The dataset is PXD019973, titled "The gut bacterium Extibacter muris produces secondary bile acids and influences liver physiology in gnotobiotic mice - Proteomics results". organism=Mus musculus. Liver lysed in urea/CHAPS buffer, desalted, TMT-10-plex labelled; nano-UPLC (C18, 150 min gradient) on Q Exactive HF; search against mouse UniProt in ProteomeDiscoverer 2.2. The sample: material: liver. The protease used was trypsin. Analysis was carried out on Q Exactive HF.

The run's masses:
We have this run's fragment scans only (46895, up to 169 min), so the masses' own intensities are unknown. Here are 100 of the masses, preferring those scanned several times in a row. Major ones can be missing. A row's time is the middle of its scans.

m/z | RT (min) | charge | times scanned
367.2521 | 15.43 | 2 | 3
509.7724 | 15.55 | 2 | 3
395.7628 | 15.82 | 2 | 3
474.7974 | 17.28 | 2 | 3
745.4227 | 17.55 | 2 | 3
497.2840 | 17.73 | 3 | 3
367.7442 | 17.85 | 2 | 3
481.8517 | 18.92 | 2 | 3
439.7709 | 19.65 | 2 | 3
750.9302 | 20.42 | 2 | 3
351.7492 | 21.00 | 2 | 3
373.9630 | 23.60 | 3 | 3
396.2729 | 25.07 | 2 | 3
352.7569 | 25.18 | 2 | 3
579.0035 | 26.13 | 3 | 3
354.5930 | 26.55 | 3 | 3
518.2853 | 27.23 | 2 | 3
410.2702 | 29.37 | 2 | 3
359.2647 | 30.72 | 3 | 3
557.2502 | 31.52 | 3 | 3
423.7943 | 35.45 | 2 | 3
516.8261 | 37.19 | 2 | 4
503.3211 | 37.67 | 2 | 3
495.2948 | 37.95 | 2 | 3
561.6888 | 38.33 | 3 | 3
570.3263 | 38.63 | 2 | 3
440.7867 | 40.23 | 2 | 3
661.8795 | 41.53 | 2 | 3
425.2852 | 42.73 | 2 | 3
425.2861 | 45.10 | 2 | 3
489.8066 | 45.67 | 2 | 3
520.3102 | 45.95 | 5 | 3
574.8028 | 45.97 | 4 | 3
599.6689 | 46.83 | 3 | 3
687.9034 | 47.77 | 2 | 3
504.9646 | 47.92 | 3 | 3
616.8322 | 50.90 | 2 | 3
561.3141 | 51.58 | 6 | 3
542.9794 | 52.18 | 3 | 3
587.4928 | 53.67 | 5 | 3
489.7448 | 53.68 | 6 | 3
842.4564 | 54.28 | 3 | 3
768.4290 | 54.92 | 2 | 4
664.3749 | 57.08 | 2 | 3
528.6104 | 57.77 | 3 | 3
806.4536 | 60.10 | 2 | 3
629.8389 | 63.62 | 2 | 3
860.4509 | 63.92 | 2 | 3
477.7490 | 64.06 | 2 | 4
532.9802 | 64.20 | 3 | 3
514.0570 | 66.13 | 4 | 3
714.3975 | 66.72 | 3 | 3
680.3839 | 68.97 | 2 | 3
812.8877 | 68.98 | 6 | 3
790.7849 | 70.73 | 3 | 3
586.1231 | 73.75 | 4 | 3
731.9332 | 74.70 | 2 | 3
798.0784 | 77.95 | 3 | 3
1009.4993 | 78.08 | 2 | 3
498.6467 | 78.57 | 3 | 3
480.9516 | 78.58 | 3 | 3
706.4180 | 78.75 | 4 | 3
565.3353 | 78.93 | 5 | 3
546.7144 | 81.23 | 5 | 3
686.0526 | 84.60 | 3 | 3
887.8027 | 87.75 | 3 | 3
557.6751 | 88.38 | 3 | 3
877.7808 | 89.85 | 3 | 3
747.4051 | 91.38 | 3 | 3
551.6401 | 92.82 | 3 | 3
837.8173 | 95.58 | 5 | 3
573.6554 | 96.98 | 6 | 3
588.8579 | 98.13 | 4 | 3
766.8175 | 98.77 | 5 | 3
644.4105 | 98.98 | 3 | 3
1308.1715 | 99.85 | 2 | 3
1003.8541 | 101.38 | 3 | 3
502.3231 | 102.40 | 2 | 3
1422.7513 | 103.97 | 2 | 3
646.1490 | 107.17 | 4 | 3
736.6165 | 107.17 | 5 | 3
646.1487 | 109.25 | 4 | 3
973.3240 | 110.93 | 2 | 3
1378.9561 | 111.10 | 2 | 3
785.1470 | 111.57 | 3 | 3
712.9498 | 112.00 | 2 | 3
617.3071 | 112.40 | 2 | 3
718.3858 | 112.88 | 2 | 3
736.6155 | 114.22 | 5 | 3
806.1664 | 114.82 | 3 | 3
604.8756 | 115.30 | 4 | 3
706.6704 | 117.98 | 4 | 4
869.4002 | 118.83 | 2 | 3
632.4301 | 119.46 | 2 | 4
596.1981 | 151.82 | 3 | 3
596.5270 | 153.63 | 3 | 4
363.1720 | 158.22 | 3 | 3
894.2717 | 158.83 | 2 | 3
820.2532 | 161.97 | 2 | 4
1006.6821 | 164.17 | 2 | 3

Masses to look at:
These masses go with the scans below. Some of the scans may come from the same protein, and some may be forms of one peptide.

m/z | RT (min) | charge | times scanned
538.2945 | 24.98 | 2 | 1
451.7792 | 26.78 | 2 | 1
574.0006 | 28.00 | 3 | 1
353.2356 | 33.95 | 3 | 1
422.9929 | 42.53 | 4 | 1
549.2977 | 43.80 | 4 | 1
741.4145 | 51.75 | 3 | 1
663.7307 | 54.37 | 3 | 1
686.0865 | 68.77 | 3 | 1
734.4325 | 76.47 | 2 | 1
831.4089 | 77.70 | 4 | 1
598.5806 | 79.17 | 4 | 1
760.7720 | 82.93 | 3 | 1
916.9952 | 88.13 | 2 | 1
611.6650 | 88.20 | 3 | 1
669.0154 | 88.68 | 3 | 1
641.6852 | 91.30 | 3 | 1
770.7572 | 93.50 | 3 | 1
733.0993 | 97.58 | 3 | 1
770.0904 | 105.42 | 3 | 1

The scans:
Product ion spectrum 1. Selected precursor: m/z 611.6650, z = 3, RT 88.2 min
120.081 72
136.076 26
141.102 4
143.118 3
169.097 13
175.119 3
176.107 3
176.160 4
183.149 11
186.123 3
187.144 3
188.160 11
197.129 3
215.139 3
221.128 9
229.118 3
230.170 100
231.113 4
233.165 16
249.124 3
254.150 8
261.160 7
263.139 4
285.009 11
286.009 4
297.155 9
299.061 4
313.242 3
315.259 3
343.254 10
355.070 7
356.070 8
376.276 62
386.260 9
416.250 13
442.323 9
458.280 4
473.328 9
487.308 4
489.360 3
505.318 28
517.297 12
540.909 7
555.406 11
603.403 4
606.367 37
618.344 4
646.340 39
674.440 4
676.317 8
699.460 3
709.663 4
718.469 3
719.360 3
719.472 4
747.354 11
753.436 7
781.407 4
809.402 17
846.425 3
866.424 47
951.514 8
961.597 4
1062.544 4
Top candidate: [TMT6plex]-WTEYGLTFTEK[TMT6plex]
Match probability: 0.99
Also possible: none
What each peak is: [(120.081, "immonium F"), (136.076, "immonium Y"), (187.144, "int(LT-CO)"), (197.129, "int(LT-H2O)"), (215.139, "int(LT)"), (221.128, "int(TF-CO)"), (230.170, "tag ion"), (231.113, "int(TF-H2O)"), (249.124, "int(TF)"), (376.276, "y(1)"), (416.250, "b(1)"), (487.308, "y(2)-H2O"), (505.318, "y(2)"), (517.297, "b(2)"), (606.367, "y(3)"), (618.344, "a(3)"), (646.340, "b(3)"), (753.436, "y(4)"), (781.407, "a(4)"), (809.402, "b(4)"), (866.424, "b(5)"), (1062.544, "b(7)-H2O")]

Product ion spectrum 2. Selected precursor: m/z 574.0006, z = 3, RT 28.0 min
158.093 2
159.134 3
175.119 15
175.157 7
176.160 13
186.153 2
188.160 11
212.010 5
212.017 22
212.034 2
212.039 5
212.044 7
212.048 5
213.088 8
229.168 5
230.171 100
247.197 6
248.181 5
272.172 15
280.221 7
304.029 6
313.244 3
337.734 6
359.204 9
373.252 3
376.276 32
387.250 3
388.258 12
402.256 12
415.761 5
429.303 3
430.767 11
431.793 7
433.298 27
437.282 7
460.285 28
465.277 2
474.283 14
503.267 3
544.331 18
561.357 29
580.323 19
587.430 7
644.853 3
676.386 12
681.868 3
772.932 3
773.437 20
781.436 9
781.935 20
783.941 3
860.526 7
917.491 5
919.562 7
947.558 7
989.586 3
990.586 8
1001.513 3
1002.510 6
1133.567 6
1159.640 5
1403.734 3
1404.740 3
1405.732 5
Top candidate: [TMT6plex]-K[TMT6plex]SEGSPNQGK[TMT6plex] with an M+1 precursor
Match probability: 0.85
Also possible: none
What each peak is: [(230.171, "tag ion"), (337.734, "b(2) 2+"), (376.276, "y(1)"), (402.256, "b(3) 2+"), (430.767, "b(4) 2+"), (433.298, "y(2)"), (465.277, "b(5)-H2O 2+"), (474.283, "b(5) 2+"), (544.331, "y(3)-NH3"), (561.357, "y(3)"), (587.430, "b(1)"), (860.526, "b(4)"), (919.562, "a(5)"), (947.558, "b(5)")]

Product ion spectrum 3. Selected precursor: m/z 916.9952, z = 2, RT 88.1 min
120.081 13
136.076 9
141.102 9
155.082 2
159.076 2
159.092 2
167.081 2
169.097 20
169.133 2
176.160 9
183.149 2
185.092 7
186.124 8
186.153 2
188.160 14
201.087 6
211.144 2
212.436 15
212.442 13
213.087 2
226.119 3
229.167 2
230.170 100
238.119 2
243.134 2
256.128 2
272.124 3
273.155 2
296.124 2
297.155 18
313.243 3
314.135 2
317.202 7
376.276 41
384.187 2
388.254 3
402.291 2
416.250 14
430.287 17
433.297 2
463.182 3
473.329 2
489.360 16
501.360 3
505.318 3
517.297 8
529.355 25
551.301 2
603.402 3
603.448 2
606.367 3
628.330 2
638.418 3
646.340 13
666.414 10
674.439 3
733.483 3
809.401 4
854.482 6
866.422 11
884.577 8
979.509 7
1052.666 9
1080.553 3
Same neutral mass as scan 1, in a different charge state and at about the same time. Recurring here: scan 1's b(1), b(2), b(3), b(4), b(5), y(1), y(2) and y(3).
Top candidate: [TMT6plex]-WTEYGLTFTEK[TMT6plex]
Match probability: 0.99
Also possible: none
What each peak is: [(120.081, "immonium F"), (136.076, "immonium Y"), (159.092, "immonium W"), (230.170, "tag ion"), (376.276, "y(1)"), (388.254, "a(1)"), (416.250, "b(1)"), (505.318, "y(2)"), (517.297, "b(2)"), (606.367, "y(3)"), (628.330, "b(3)-H2O"), (646.340, "b(3)"), (809.401, "b(4)"), (854.482, "y(5)"), (866.422, "b(5)"), (979.509, "b(6)"), (1080.553, "b(7)")]

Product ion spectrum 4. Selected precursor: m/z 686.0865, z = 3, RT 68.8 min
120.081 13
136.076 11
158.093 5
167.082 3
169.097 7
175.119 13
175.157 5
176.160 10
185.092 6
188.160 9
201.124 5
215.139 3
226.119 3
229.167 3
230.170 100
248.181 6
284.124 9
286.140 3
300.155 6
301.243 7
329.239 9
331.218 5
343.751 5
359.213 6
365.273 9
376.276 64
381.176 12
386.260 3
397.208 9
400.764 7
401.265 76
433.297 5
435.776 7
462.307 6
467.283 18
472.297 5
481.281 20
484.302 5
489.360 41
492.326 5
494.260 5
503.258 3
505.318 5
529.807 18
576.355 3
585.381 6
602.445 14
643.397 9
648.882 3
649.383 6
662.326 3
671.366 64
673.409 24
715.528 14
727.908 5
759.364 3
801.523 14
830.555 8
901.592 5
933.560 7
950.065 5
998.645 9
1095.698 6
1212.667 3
Top candidate: [TMT6plex]-VK[TMT6plex]DC[Carbamidomethyl]PPADLIIK[TMT6plex]
Match probability: 0.99
Also possible: none
What each peak is: [(169.097, "int(PA)"), (230.170, "tag ion"), (284.124, "int(PAD)"), (300.155, "int(ADL)"), (301.243, "a(1)"), (329.239, "b(1)"), (343.751, "b(2) 2+"), (376.276, "y(1)"), (381.176, "int(PPAD)"), (397.208, "int(PADL)"), (401.265, "b(3) 2+"), (481.281, "b(4) 2+"), (489.360, "y(2)"), (494.260, "int(PPADL)"), (529.807, "b(5) 2+"), (602.445, "y(3)"), (671.366, "b(8) 2+"), (715.528, "y(4)"), (727.908, "b(9) 2+"), (801.523, "b(3)"), (830.555, "y(5)"), (901.592, "y(6)"), (998.645, "y(7)"), (1095.698, "y(8)")]

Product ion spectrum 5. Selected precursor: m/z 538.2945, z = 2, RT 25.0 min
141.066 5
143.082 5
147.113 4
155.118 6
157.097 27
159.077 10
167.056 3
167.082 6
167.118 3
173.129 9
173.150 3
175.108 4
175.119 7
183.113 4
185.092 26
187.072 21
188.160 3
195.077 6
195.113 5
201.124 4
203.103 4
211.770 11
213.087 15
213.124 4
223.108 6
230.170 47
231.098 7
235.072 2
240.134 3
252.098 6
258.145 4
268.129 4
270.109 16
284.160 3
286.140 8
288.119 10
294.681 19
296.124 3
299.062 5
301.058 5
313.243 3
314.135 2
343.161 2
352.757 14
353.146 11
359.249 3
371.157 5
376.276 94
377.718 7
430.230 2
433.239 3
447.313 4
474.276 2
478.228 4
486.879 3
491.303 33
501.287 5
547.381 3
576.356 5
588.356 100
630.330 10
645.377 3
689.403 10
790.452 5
Top candidate: VGETTPDK[TMT6plex]
Match probability: 0.99
Also possible: none
What each peak is: [(157.097, "b(2)"), (159.077, "int(GE-CO)"), (175.108, "int(TT-CO)"), (185.092, "int(PD-CO)"), (187.072, "int(GE)"), (203.103, "int(TT)"), (213.087, "int(PD)"), (230.170, "tag ion"), (231.098, "int(ET)"), (258.145, "a(3)"), (268.129, "b(3)-H2O"), (270.109, "int(GET-H2O)"), (286.140, "b(3)"), (288.119, "int(GET)"), (296.124, "int(TPD-H2O)"), (314.135, "int(TPD)"), (359.249, "y(1)-NH3"), (376.276, "y(1)"), (474.276, "y(2)-NH3"), (491.303, "y(2)"), (588.356, "y(3)"), (689.403, "y(4)"), (790.452, "y(5)")]

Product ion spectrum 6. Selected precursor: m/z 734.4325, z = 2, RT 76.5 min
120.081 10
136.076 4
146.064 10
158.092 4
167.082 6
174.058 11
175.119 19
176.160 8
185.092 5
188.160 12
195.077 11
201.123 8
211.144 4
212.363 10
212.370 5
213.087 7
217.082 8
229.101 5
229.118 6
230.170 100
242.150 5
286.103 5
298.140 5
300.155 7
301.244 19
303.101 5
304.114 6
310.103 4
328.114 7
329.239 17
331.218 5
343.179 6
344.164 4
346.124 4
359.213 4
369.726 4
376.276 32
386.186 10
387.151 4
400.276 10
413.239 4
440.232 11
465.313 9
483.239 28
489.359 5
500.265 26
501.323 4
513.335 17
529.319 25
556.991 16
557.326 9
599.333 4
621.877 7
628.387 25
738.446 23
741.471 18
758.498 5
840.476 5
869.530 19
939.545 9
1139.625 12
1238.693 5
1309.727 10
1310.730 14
Top candidate: [TMT6plex]-VAEVLQVPPMR
Match probability: 0.99
Also possible: none
What each peak is: [(158.092, "y(1)-NH3"), (175.119, "y(1)"), (230.170, "tag ion"), (300.155, "int(AEV)"), (301.244, "a(1)"), (329.239, "b(1)"), (386.186, "y(3)-NH3"), (400.276, "b(2)"), (413.239, "int(AEVL)"), (483.239, "y(4)-NH3"), (500.265, "y(4)"), (501.323, "a(3)"), (529.319, "b(3)"), (599.333, "y(5)"), (628.387, "b(4)"), (741.471, "b(5)"), (840.476, "y(7)"), (869.530, "b(6)"), (939.545, "y(8)"), (1139.625, "y(10)")]

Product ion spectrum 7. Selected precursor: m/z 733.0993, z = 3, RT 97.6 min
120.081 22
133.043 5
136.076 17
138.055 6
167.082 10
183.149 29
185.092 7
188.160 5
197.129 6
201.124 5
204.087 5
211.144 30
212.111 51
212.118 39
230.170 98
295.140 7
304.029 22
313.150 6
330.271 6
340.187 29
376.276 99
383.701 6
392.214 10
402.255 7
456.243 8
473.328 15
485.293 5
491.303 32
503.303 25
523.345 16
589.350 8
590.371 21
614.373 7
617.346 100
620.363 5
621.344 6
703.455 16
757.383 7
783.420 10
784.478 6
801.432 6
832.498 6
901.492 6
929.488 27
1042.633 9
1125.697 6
Top candidate: [TMT6plex]-ATTNPSQLLPLELVDK[TMT6plex]
Match probability: 0.99
Also possible: none
What each peak is: [(167.082, "int(PS-H2O)"), (183.149, "int(LP-CO)"), (185.092, "int(PS)"), (211.144, "int(LP)"), (230.170, "tag ion"), (295.140, "int(TNP-H2O)"), (313.150, "int(TNP)"), (340.187, "int(PLE)"), (376.276, "y(1)"), (402.255, "b(2)"), (485.293, "b(3)-H2O"), (491.303, "y(2)"), (503.303, "b(3)"), (589.350, "a(4)"), (590.371, "y(3)"), (617.346, "b(4)"), (703.455, "y(4)"), (783.420, "b(6)-H2O"), (801.432, "b(6)"), (832.498, "y(5)"), (901.492, "a(7)"), (929.488, "b(7)"), (1042.633, "y(7)")]

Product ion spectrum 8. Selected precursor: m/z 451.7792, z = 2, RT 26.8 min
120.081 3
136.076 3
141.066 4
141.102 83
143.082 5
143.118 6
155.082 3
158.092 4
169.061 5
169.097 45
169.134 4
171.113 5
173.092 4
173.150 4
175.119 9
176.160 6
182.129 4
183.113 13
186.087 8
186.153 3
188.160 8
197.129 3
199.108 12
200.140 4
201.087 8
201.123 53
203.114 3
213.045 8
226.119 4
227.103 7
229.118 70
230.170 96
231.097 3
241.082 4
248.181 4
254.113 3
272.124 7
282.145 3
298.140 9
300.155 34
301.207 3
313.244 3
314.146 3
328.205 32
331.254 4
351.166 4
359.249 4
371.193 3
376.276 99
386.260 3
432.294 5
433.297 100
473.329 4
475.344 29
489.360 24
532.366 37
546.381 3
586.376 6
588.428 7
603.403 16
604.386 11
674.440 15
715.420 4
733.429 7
Top candidate: VEAAVGK[TMT6plex]
Match probability: 0.98
Also possible: none
What each peak is: [(143.082, "int(AA)"), (143.118, "int(AV-CO)"), (171.113, "int(AV)"), (173.092, "int(EA-CO)"), (201.087, "int(EA)"), (201.123, "a(2)"), (229.118, "b(2)"), (230.170, "tag ion"), (254.113, "int(EAA-H2O)"), (272.124, "int(EAA)"), (282.145, "b(3)-H2O"), (300.155, "b(3)"), (359.249, "y(1)-NH3"), (371.193, "b(4)"), (376.276, "y(1)"), (433.297, "y(2)"), (532.366, "y(3)"), (586.376, "y(4)-NH3"), (603.403, "y(4)"), (674.440, "y(5)")]

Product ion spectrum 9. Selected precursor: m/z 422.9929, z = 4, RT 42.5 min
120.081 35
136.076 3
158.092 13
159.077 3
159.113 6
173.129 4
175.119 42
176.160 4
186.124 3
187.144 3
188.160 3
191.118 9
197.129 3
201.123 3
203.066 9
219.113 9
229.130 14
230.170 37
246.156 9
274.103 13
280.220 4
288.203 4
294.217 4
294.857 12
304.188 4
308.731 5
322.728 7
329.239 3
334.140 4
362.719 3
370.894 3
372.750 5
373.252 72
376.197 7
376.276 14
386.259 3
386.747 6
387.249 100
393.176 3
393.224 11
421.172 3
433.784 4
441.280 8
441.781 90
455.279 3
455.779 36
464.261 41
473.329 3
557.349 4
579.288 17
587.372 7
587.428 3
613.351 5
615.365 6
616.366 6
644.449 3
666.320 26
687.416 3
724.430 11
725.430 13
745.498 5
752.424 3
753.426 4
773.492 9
Top candidate: [TMT6plex]-K[TMT6plex]GEHLSDAFAR
Match probability: 0.99
Also possible: none
What each peak is: [(120.081, "immonium F"), (158.092, "y(1)-NH3"), (173.129, "int(LS-CO)"), (175.119, "y(1)"), (191.118, "int(AF-CO)"), (201.123, "int(LS)"), (203.066, "int(SD)"), (219.113, "int(AF)"), (229.130, "y(2)-NH3"), (230.170, "tag ion"), (246.156, "y(2)"), (274.103, "int(SDA)"), (294.217, "b(1) 2+"), (304.188, "b(4) 3+"), (322.728, "b(2) 2+"), (334.140, "int(DAF)"), (370.894, "b(6) 3+"), (376.197, "y(3)-NH3"), (387.249, "b(3) 2+"), (393.224, "y(3)"), (421.172, "int(SDAF)"), (455.779, "b(4) 2+"), (464.261, "y(4)"), (579.288, "y(5)"), (587.428, "b(1)"), (613.351, "b(7) 2+"), (644.449, "b(2)"), (666.320, "y(6)"), (745.498, "a(3)"), (773.492, "b(3)")]

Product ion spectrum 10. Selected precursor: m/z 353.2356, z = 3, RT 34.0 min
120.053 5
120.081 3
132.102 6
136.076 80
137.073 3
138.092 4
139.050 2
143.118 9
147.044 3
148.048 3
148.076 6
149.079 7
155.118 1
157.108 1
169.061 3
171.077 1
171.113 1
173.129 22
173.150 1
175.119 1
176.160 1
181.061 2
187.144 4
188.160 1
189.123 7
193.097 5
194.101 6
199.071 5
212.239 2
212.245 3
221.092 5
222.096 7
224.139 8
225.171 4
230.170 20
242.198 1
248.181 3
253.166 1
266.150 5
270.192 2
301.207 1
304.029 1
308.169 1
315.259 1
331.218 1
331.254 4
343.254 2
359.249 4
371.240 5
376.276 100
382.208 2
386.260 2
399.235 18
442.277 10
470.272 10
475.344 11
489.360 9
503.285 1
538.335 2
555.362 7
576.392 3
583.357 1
Top candidate: RIEAIVK[TMT6plex]
Match probability: 0.98
Also possible: none
What each peak is: [(230.170, "tag ion"), (242.198, "a(2)"), (253.166, "b(2)-NH3"), (270.192, "b(2)"), (359.249, "y(1)-NH3"), (371.240, "a(3)"), (376.276, "y(1)"), (382.208, "b(3)-NH3"), (399.235, "b(3)"), (442.277, "a(4)"), (470.272, "b(4)"), (475.344, "y(2)"), (555.362, "a(5)"), (583.357, "b(5)")]

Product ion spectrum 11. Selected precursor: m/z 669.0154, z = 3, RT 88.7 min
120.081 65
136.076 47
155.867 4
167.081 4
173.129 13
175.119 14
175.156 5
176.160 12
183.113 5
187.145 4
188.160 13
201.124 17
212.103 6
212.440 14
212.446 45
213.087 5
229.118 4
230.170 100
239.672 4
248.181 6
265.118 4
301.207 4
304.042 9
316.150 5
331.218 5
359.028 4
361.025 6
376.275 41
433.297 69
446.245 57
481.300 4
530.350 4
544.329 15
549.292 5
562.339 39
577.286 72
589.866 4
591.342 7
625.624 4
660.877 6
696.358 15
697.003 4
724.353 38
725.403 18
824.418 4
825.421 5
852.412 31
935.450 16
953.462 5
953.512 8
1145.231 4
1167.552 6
Top candidate: [TMT6plex]-TDMFQTVDLYEGK[TMT6plex]
Match probability: 0.99
Also possible: none
What each peak is: [(120.081, "immonium F"), (136.076, "immonium Y"), (173.129, "int(TV-CO)"), (183.113, "int(TV-H2O)"), (201.124, "int(TV)"), (229.118, "int(DL)"), (230.170, "tag ion"), (316.150, "int(TVD)"), (331.218, "b(1)"), (376.275, "y(1)"), (433.297, "y(2)"), (446.245, "b(2)"), (544.329, "y(3)-H2O"), (549.292, "a(3)"), (562.339, "y(3)"), (577.286, "b(3)"), (696.358, "a(4)"), (724.353, "b(4)"), (725.403, "y(4)"), (824.418, "a(5)"), (852.412, "b(5)"), (935.450, "b(6)-H2O"), (953.462, "b(6)"), (953.512, "y(6)"), (1167.552, "b(8)")]

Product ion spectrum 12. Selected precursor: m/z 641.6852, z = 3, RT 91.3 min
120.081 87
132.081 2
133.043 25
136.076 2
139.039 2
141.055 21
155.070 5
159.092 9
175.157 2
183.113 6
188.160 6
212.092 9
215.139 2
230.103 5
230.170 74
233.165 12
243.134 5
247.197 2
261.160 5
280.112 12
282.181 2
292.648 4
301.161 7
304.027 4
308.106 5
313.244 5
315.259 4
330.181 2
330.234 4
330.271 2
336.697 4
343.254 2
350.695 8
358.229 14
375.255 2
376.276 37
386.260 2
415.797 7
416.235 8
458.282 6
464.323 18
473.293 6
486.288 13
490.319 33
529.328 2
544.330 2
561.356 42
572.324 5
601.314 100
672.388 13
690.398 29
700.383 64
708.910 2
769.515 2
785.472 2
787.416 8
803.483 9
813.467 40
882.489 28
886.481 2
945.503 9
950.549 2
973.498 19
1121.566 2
Top candidate: [TMT6plex]-QQDVLC[Carbamidomethyl]FLEANK[TMT6plex]
Match probability: 0.99
Also possible: none
What each peak is: [(120.081, "immonium F"), (133.043, "immonium C(cam)"), (215.139, "int(LE-CO)"), (230.170, "tag ion"), (233.165, "int(FL-CO)"), (243.134, "int(LE)"), (261.160, "int(FL)"), (280.112, "int(C[Carbamidomethyl]F-CO)"), (308.106, "int(C[Carbamidomethyl]F)"), (330.234, "a(1)"), (336.697, "y(4)-H2O 2+"), (358.229, "b(1)"), (376.276, "y(1)"), (473.293, "y(2)-NH3"), (486.288, "b(2)"), (490.319, "y(2)"), (544.330, "y(3)-NH3"), (561.356, "y(3)"), (601.314, "b(3)"), (672.388, "y(4)-H2O"), (690.398, "y(4)"), (700.383, "b(4)"), (785.472, "y(5)-H2O"), (803.483, "y(5)"), (813.467, "b(5)"), (945.503, "a(6)"), (950.549, "y(6)"), (973.498, "b(6)")]

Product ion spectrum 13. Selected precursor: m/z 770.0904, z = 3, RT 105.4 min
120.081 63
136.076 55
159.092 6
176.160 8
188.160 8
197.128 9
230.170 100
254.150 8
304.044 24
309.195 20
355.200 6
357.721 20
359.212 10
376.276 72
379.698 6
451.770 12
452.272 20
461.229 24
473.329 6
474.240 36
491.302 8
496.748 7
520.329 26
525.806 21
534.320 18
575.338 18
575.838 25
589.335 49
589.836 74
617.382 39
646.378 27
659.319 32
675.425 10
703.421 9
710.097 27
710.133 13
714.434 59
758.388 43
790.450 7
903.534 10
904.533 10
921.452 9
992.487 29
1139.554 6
Top candidate: [TMT6plex]-EN[Deamidated]NAVYAFLGLTAPPGSK[TMT6plex]
Match probability: 0.95
Also possible: none
What each peak is: [(120.081, "immonium F"), (136.076, "immonium Y"), (230.170, "tag ion"), (309.195, "y(4) 2+"), (357.721, "y(5) 2+"), (359.212, "b(1)"), (376.276, "y(1)"), (474.240, "b(2)"), (491.302, "y(8)-H2O 2+"), (520.329, "y(3)"), (617.382, "y(4)"), (659.319, "b(4)"), (714.434, "y(5)"), (758.388, "b(5)"), (921.452, "b(6)"), (992.487, "b(7)"), (1139.554, "b(8)")]

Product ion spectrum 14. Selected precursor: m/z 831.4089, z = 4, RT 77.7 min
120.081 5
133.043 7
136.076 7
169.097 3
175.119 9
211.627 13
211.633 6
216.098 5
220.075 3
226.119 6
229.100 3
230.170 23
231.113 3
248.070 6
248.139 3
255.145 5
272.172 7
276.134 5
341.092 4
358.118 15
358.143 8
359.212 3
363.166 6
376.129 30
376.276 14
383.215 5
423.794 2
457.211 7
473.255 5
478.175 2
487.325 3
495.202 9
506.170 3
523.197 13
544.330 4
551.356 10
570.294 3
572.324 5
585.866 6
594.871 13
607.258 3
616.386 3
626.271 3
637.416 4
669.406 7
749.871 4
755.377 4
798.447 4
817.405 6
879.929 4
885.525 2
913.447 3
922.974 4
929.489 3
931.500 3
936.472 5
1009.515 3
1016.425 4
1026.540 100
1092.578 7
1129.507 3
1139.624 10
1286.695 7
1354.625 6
Top candidate: [TMT6plex]-ENVPEDSRPSTGYPLPPQIFNEC[Carbamidomethyl]QYR
Match probability: 0.90
Also possible: none
What each peak is: [(120.081, "immonium F"), (133.043, "immonium C(cam)"), (136.076, "immonium Y"), (175.119, "y(1)"), (230.170, "tag ion"), (359.212, "b(1)"), (473.255, "b(2)"), (544.330, "a(3)"), (572.324, "b(3)"), (626.271, "y(4)"), (749.871, "b(12) 2+"), (879.929, "b(14) 2+"), (913.447, "b(6)"), (936.472, "b(15) 2+"), (1016.425, "y(7)"), (1129.507, "y(8)"), (1354.625, "y(10)")]

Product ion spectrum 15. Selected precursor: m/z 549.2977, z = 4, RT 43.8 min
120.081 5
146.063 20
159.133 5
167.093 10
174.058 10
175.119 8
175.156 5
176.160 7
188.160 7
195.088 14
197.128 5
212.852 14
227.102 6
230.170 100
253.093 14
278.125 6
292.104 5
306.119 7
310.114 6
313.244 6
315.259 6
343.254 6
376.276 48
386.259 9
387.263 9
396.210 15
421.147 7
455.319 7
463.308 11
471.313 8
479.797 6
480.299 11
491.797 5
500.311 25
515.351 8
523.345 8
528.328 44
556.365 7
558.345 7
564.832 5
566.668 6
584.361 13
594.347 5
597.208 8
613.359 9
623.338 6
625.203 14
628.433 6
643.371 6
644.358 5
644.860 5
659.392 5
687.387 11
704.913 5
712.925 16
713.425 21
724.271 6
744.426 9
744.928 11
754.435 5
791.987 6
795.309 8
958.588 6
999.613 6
Top candidate: [Acetyl]-MEGHDPK[TMT6plex]EPEQLRK[TMT6plex]
Match probability: 0.99
Also possible: none
What each peak is: [(146.063, "a(1)"), (174.058, "b(1)"), (230.170, "tag ion"), (310.114, "int(GHD)"), (376.276, "y(1)"), (387.263, "y(4) 2+"), (491.797, "y(6)-NH3 2+"), (500.311, "y(6) 2+"), (515.351, "y(2)-NH3"), (528.328, "y(9) 3+"), (564.832, "y(7) 2+"), (566.668, "y(10) 3+"), (584.361, "int(PK[TMT6plex]E)"), (628.433, "y(3)-NH3"), (791.987, "y(9) 2+"), (999.613, "y(6)")]

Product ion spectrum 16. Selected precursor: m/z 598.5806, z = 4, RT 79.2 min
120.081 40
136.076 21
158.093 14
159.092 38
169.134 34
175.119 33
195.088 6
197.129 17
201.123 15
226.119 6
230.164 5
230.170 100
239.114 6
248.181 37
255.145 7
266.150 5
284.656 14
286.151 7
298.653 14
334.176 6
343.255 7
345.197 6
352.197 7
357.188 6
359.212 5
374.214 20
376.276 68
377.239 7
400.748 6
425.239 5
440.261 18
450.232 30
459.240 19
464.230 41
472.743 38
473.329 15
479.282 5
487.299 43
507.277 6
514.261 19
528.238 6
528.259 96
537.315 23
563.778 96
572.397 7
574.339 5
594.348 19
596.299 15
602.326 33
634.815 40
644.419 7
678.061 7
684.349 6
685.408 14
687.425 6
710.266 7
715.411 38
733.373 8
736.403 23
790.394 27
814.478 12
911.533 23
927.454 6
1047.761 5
Top candidate: [TMT6plex]-NYPEGHQAAAVLPVLDLAQR
Match probability: 0.99
Also possible: none
What each peak is: [(136.076, "immonium Y"), (158.093, "y(1)-NH3"), (169.134, "int(PV-CO)"), (175.119, "y(1)"), (195.088, "int(GH)"), (197.129, "int(PV)"), (230.170, "tag ion"), (286.151, "y(2)-NH3"), (357.188, "y(3)-NH3"), (374.214, "y(3)"), (425.239, "int(PVLD)"), (464.230, "b(6) 2+"), (479.282, "a(2)"), (487.299, "y(4)"), (507.277, "b(2)"), (528.259, "b(7) 2+"), (563.778, "b(8) 2+"), (602.326, "y(5)"), (634.815, "b(10) 2+"), (684.349, "b(11) 2+"), (715.411, "y(6)"), (733.373, "b(4)"), (790.394, "b(5)"), (814.478, "y(7)"), (911.533, "y(8)"), (927.454, "b(6)")]

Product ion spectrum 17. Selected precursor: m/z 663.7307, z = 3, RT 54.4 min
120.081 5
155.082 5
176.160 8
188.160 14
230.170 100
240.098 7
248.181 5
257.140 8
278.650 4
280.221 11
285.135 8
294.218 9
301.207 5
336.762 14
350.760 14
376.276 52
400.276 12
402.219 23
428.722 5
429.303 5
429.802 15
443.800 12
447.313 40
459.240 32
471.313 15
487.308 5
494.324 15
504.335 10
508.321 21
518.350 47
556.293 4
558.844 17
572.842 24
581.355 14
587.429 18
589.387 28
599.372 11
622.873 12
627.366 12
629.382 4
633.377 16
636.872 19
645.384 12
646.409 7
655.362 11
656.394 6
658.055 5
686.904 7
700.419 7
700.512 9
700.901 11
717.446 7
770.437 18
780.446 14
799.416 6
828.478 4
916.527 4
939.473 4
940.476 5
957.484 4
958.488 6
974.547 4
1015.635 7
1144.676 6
Top candidate: [TMT6plex]-K[TMT6plex]LWEEQQAAAK[TMT6plex]
Match probability: 0.99
Also possible: none
What each peak is: [(230.170, "tag ion"), (294.218, "b(1) 2+"), (350.760, "b(2) 2+"), (376.276, "y(1)"), (429.303, "y(2)-H2O"), (443.800, "b(3) 2+"), (447.313, "y(2)"), (508.321, "b(4) 2+"), (518.350, "y(3)"), (572.842, "b(5) 2+"), (587.429, "b(1)"), (589.387, "y(4)"), (636.872, "b(6) 2+"), (658.055, "parent-NH3 3+"), (700.419, "y(5)-NH3"), (700.512, "b(2)"), (700.901, "b(7) 2+"), (717.446, "y(5)"), (828.478, "y(6)-NH3"), (974.547, "y(7)"), (1015.635, "b(4)"), (1144.676, "b(5)")]
Probably mixed in: [TMT6plex]-AVAQGNLSSADVQAAK[TMT6plex]/3 at m/z 663.38, with b(2) 400.276, b(3) 471.313, b(4) 599.372, y(4) 646.409, b(5) 656.394, b(6) 770.437

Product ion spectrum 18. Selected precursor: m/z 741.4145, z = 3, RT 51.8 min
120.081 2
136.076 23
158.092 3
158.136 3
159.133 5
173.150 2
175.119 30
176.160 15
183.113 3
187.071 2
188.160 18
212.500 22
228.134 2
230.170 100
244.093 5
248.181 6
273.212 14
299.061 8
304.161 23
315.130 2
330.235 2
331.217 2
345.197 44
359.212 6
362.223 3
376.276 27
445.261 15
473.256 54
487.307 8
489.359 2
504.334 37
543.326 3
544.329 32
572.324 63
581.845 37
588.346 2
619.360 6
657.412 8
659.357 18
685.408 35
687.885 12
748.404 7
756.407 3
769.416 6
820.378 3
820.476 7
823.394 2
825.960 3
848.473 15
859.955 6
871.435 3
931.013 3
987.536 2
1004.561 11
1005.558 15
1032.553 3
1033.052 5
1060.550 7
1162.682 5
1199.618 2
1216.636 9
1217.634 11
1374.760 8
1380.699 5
Top candidate: [TMT6plex]-DQVIYPDGK[TMT6plex]EDQK[TMT6plex]
Match probability: 0.99
Also possible: none
What each peak is: [(136.076, "immonium Y"), (228.134, "int(QV)"), (230.170, "tag ion"), (244.093, "int(DQ)"), (345.197, "b(1)"), (376.276, "y(1)"), (445.261, "a(2)"), (473.256, "b(2)"), (487.307, "y(2)-NH3"), (504.334, "y(2)"), (544.329, "a(3)"), (572.324, "b(3)"), (581.845, "y(6) 2+"), (619.360, "y(3)"), (657.412, "a(4)"), (659.357, "int(DGK[TMT6plex]E)"), (685.408, "b(4)"), (687.885, "y(8) 2+"), (748.404, "y(4)"), (756.407, "int(PDGK[TMT6plex]E)"), (769.416, "y(9) 2+"), (820.476, "a(5)"), (825.960, "y(10) 2+"), (848.473, "b(5)"), (859.955, "b(11) 2+"), (871.435, "int(PDGK[TMT6plex]ED)"), (931.013, "y(12)-NH3 2+"), (1032.553, "a(7)"), (1060.550, "b(7)"), (1162.682, "y(6)"), (1374.760, "y(8)")]

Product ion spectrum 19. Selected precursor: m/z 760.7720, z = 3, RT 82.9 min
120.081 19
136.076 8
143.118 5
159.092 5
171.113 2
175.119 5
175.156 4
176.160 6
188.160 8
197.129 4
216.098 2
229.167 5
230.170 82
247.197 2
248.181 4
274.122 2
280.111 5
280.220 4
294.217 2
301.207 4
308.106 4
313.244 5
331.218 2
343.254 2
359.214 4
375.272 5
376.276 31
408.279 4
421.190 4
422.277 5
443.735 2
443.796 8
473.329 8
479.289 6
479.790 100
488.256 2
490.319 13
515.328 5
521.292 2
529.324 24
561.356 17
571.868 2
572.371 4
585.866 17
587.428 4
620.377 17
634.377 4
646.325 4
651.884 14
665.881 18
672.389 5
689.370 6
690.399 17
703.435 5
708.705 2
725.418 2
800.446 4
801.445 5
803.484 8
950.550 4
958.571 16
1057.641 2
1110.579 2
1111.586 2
Against scan 12, the neutral mass is about 357.26 Da heavier. Recurring here: that scan's y(1), y(2), y(3), y(4), y(5) and y(6). Shifted by that mass: scan 12's b(3) to 958.571 (b(4) here), b(4) to 1057.641 (b(5) here).
Top candidate: [TMT6plex]-K[TMT6plex]QQDVLC[Carbamidomethyl]FLEANK[TMT6plex]
Match probability: 0.99
Also possible: none
What each peak is: [(120.081, "immonium F"), (230.170, "tag ion"), (274.122, "int(LC[Carbamidomethyl])"), (280.111, "int(C[Carbamidomethyl]F-CO)"), (294.217, "b(1) 2+"), (308.106, "int(C[Carbamidomethyl]F)"), (376.276, "y(1)"), (421.190, "int(LC[Carbamidomethyl]F)"), (422.277, "b(3) 2+"), (479.790, "b(4) 2+"), (490.319, "y(2)"), (529.324, "b(5) 2+"), (561.356, "y(3)"), (585.866, "b(6) 2+"), (587.428, "b(1)"), (665.881, "b(7) 2+"), (672.389, "y(4)-H2O"), (690.399, "y(4)"), (803.484, "y(5)"), (950.550, "y(6)"), (958.571, "b(4)"), (1057.641, "b(5)"), (1110.579, "y(7)"), (1111.586, "y(7) M+1")]

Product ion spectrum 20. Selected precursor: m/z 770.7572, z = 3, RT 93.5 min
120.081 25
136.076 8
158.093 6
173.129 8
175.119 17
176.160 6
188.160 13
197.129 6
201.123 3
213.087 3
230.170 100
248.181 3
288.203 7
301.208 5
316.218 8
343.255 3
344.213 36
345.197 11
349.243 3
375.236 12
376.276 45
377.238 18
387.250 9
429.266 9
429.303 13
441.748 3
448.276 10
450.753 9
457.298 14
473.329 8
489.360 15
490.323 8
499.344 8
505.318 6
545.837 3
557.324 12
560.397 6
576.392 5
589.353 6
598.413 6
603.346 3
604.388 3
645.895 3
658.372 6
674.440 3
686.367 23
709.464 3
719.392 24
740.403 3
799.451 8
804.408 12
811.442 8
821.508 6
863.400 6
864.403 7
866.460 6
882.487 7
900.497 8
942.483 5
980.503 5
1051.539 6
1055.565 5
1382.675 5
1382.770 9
Top candidate: [TMT6plex]-AQQEITVQQLMAHLDSIR
Match probability: 0.90
Also possible: none
What each peak is: [(158.093, "y(1)-NH3"), (175.119, "y(1)"), (230.170, "tag ion"), (288.203, "y(2)"), (301.208, "b(1)"), (375.236, "y(3)"), (429.266, "b(2)"), (557.324, "b(3)"), (603.346, "y(5)"), (658.372, "a(4)"), (686.367, "b(4)"), (740.403, "y(6)"), (799.451, "b(5)"), (811.442, "y(7)"), (882.487, "b(6)-H2O"), (900.497, "b(6)"), (942.483, "y(8)"), (1055.565, "y(9)")]

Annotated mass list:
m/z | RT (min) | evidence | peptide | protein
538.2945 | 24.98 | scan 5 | VGETTPDK[TMT6plex] | Ndufv2
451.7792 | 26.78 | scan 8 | VEAAVGK[TMT6plex] | Gstt1
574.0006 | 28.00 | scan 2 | [TMT6plex]-K[TMT6plex]SEGSPNQGK[TMT6plex] with an M+1 precursor | Rrbp1
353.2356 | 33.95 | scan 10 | RIEAIVK[TMT6plex] | Ndufv2
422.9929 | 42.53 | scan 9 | [TMT6plex]-K[TMT6plex]GEHLSDAFAR | Gstt1
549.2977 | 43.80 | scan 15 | [Acetyl]-MEGHDPK[TMT6plex]EPEQLRK[TMT6plex] | a variant or close relative of Hnrnpa3
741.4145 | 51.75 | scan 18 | [TMT6plex]-DQVIYPDGK[TMT6plex]EDQK[TMT6plex] | Abcd3
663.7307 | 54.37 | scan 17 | [TMT6plex]-K[TMT6plex]LWEEQQAAAK[TMT6plex] | Prkcsh
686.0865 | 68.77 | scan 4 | [TMT6plex]-VK[TMT6plex]DC[Carbamidomethyl]PPADLIIK[TMT6plex] | Gstt1
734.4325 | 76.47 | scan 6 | [TMT6plex]-VAEVLQVPPMR | Ndufv2
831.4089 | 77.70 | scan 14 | [TMT6plex]-ENVPEDSRPSTGYPLPPQIFNEC[Carbamidomethyl]QYR | Sh3bgrl
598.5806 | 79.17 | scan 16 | [TMT6plex]-NYPEGHQAAAVLPVLDLAQR | Ndufv2
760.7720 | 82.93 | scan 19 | [TMT6plex]-K[TMT6plex]QQDVLC[Carbamidomethyl]FLEANK[TMT6plex] | Sh3bgrl
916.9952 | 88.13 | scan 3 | [TMT6plex]-WTEYGLTFTEK[TMT6plex] | Vdac1
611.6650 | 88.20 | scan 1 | [TMT6plex]-WTEYGLTFTEK[TMT6plex] | Vdac1
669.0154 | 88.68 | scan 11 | [TMT6plex]-TDMFQTVDLYEGK[TMT6plex] | Tagln
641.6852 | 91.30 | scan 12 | [TMT6plex]-QQDVLC[Carbamidomethyl]FLEANK[TMT6plex] | Sh3bgrl
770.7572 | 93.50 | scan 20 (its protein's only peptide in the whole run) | [TMT6plex]-AQQEITVQQLMAHLDSIR | Ccdc90b (rests on one peptide)
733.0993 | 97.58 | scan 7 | [TMT6plex]-ATTNPSQLLPLELVDK[TMT6plex] | Lsm5
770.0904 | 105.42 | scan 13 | [TMT6plex]-EN[Deamidated]NAVYAFLGLTAPPGSK[TMT6plex] | Sh3bgrl

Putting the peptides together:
- Scans 4, 8 and 9: 3 peptides of Glutathione S-transferase theta-1 (Gstt1, Q64471). These scans cover residues 37-47, 198-204 and 217-228 of its 240 residues.
- Scans 5, 6, 10 and 16: 4 peptides of NADH dehydrogenase [ubiquinone] flavoprotein 2, mitochondrial (Ndufv2, Q9D6J6). These scans cover residues 61-87, 100-110 and 159-166 of its 248 residues.
- Scans 12, 13, 14 and 19: 4 peptides of Adapter Sh3bgrl (Sh3bgrl, Q9JJU8). These scans cover residues 19-31, 51-76 and 87-104 of its 114 residues.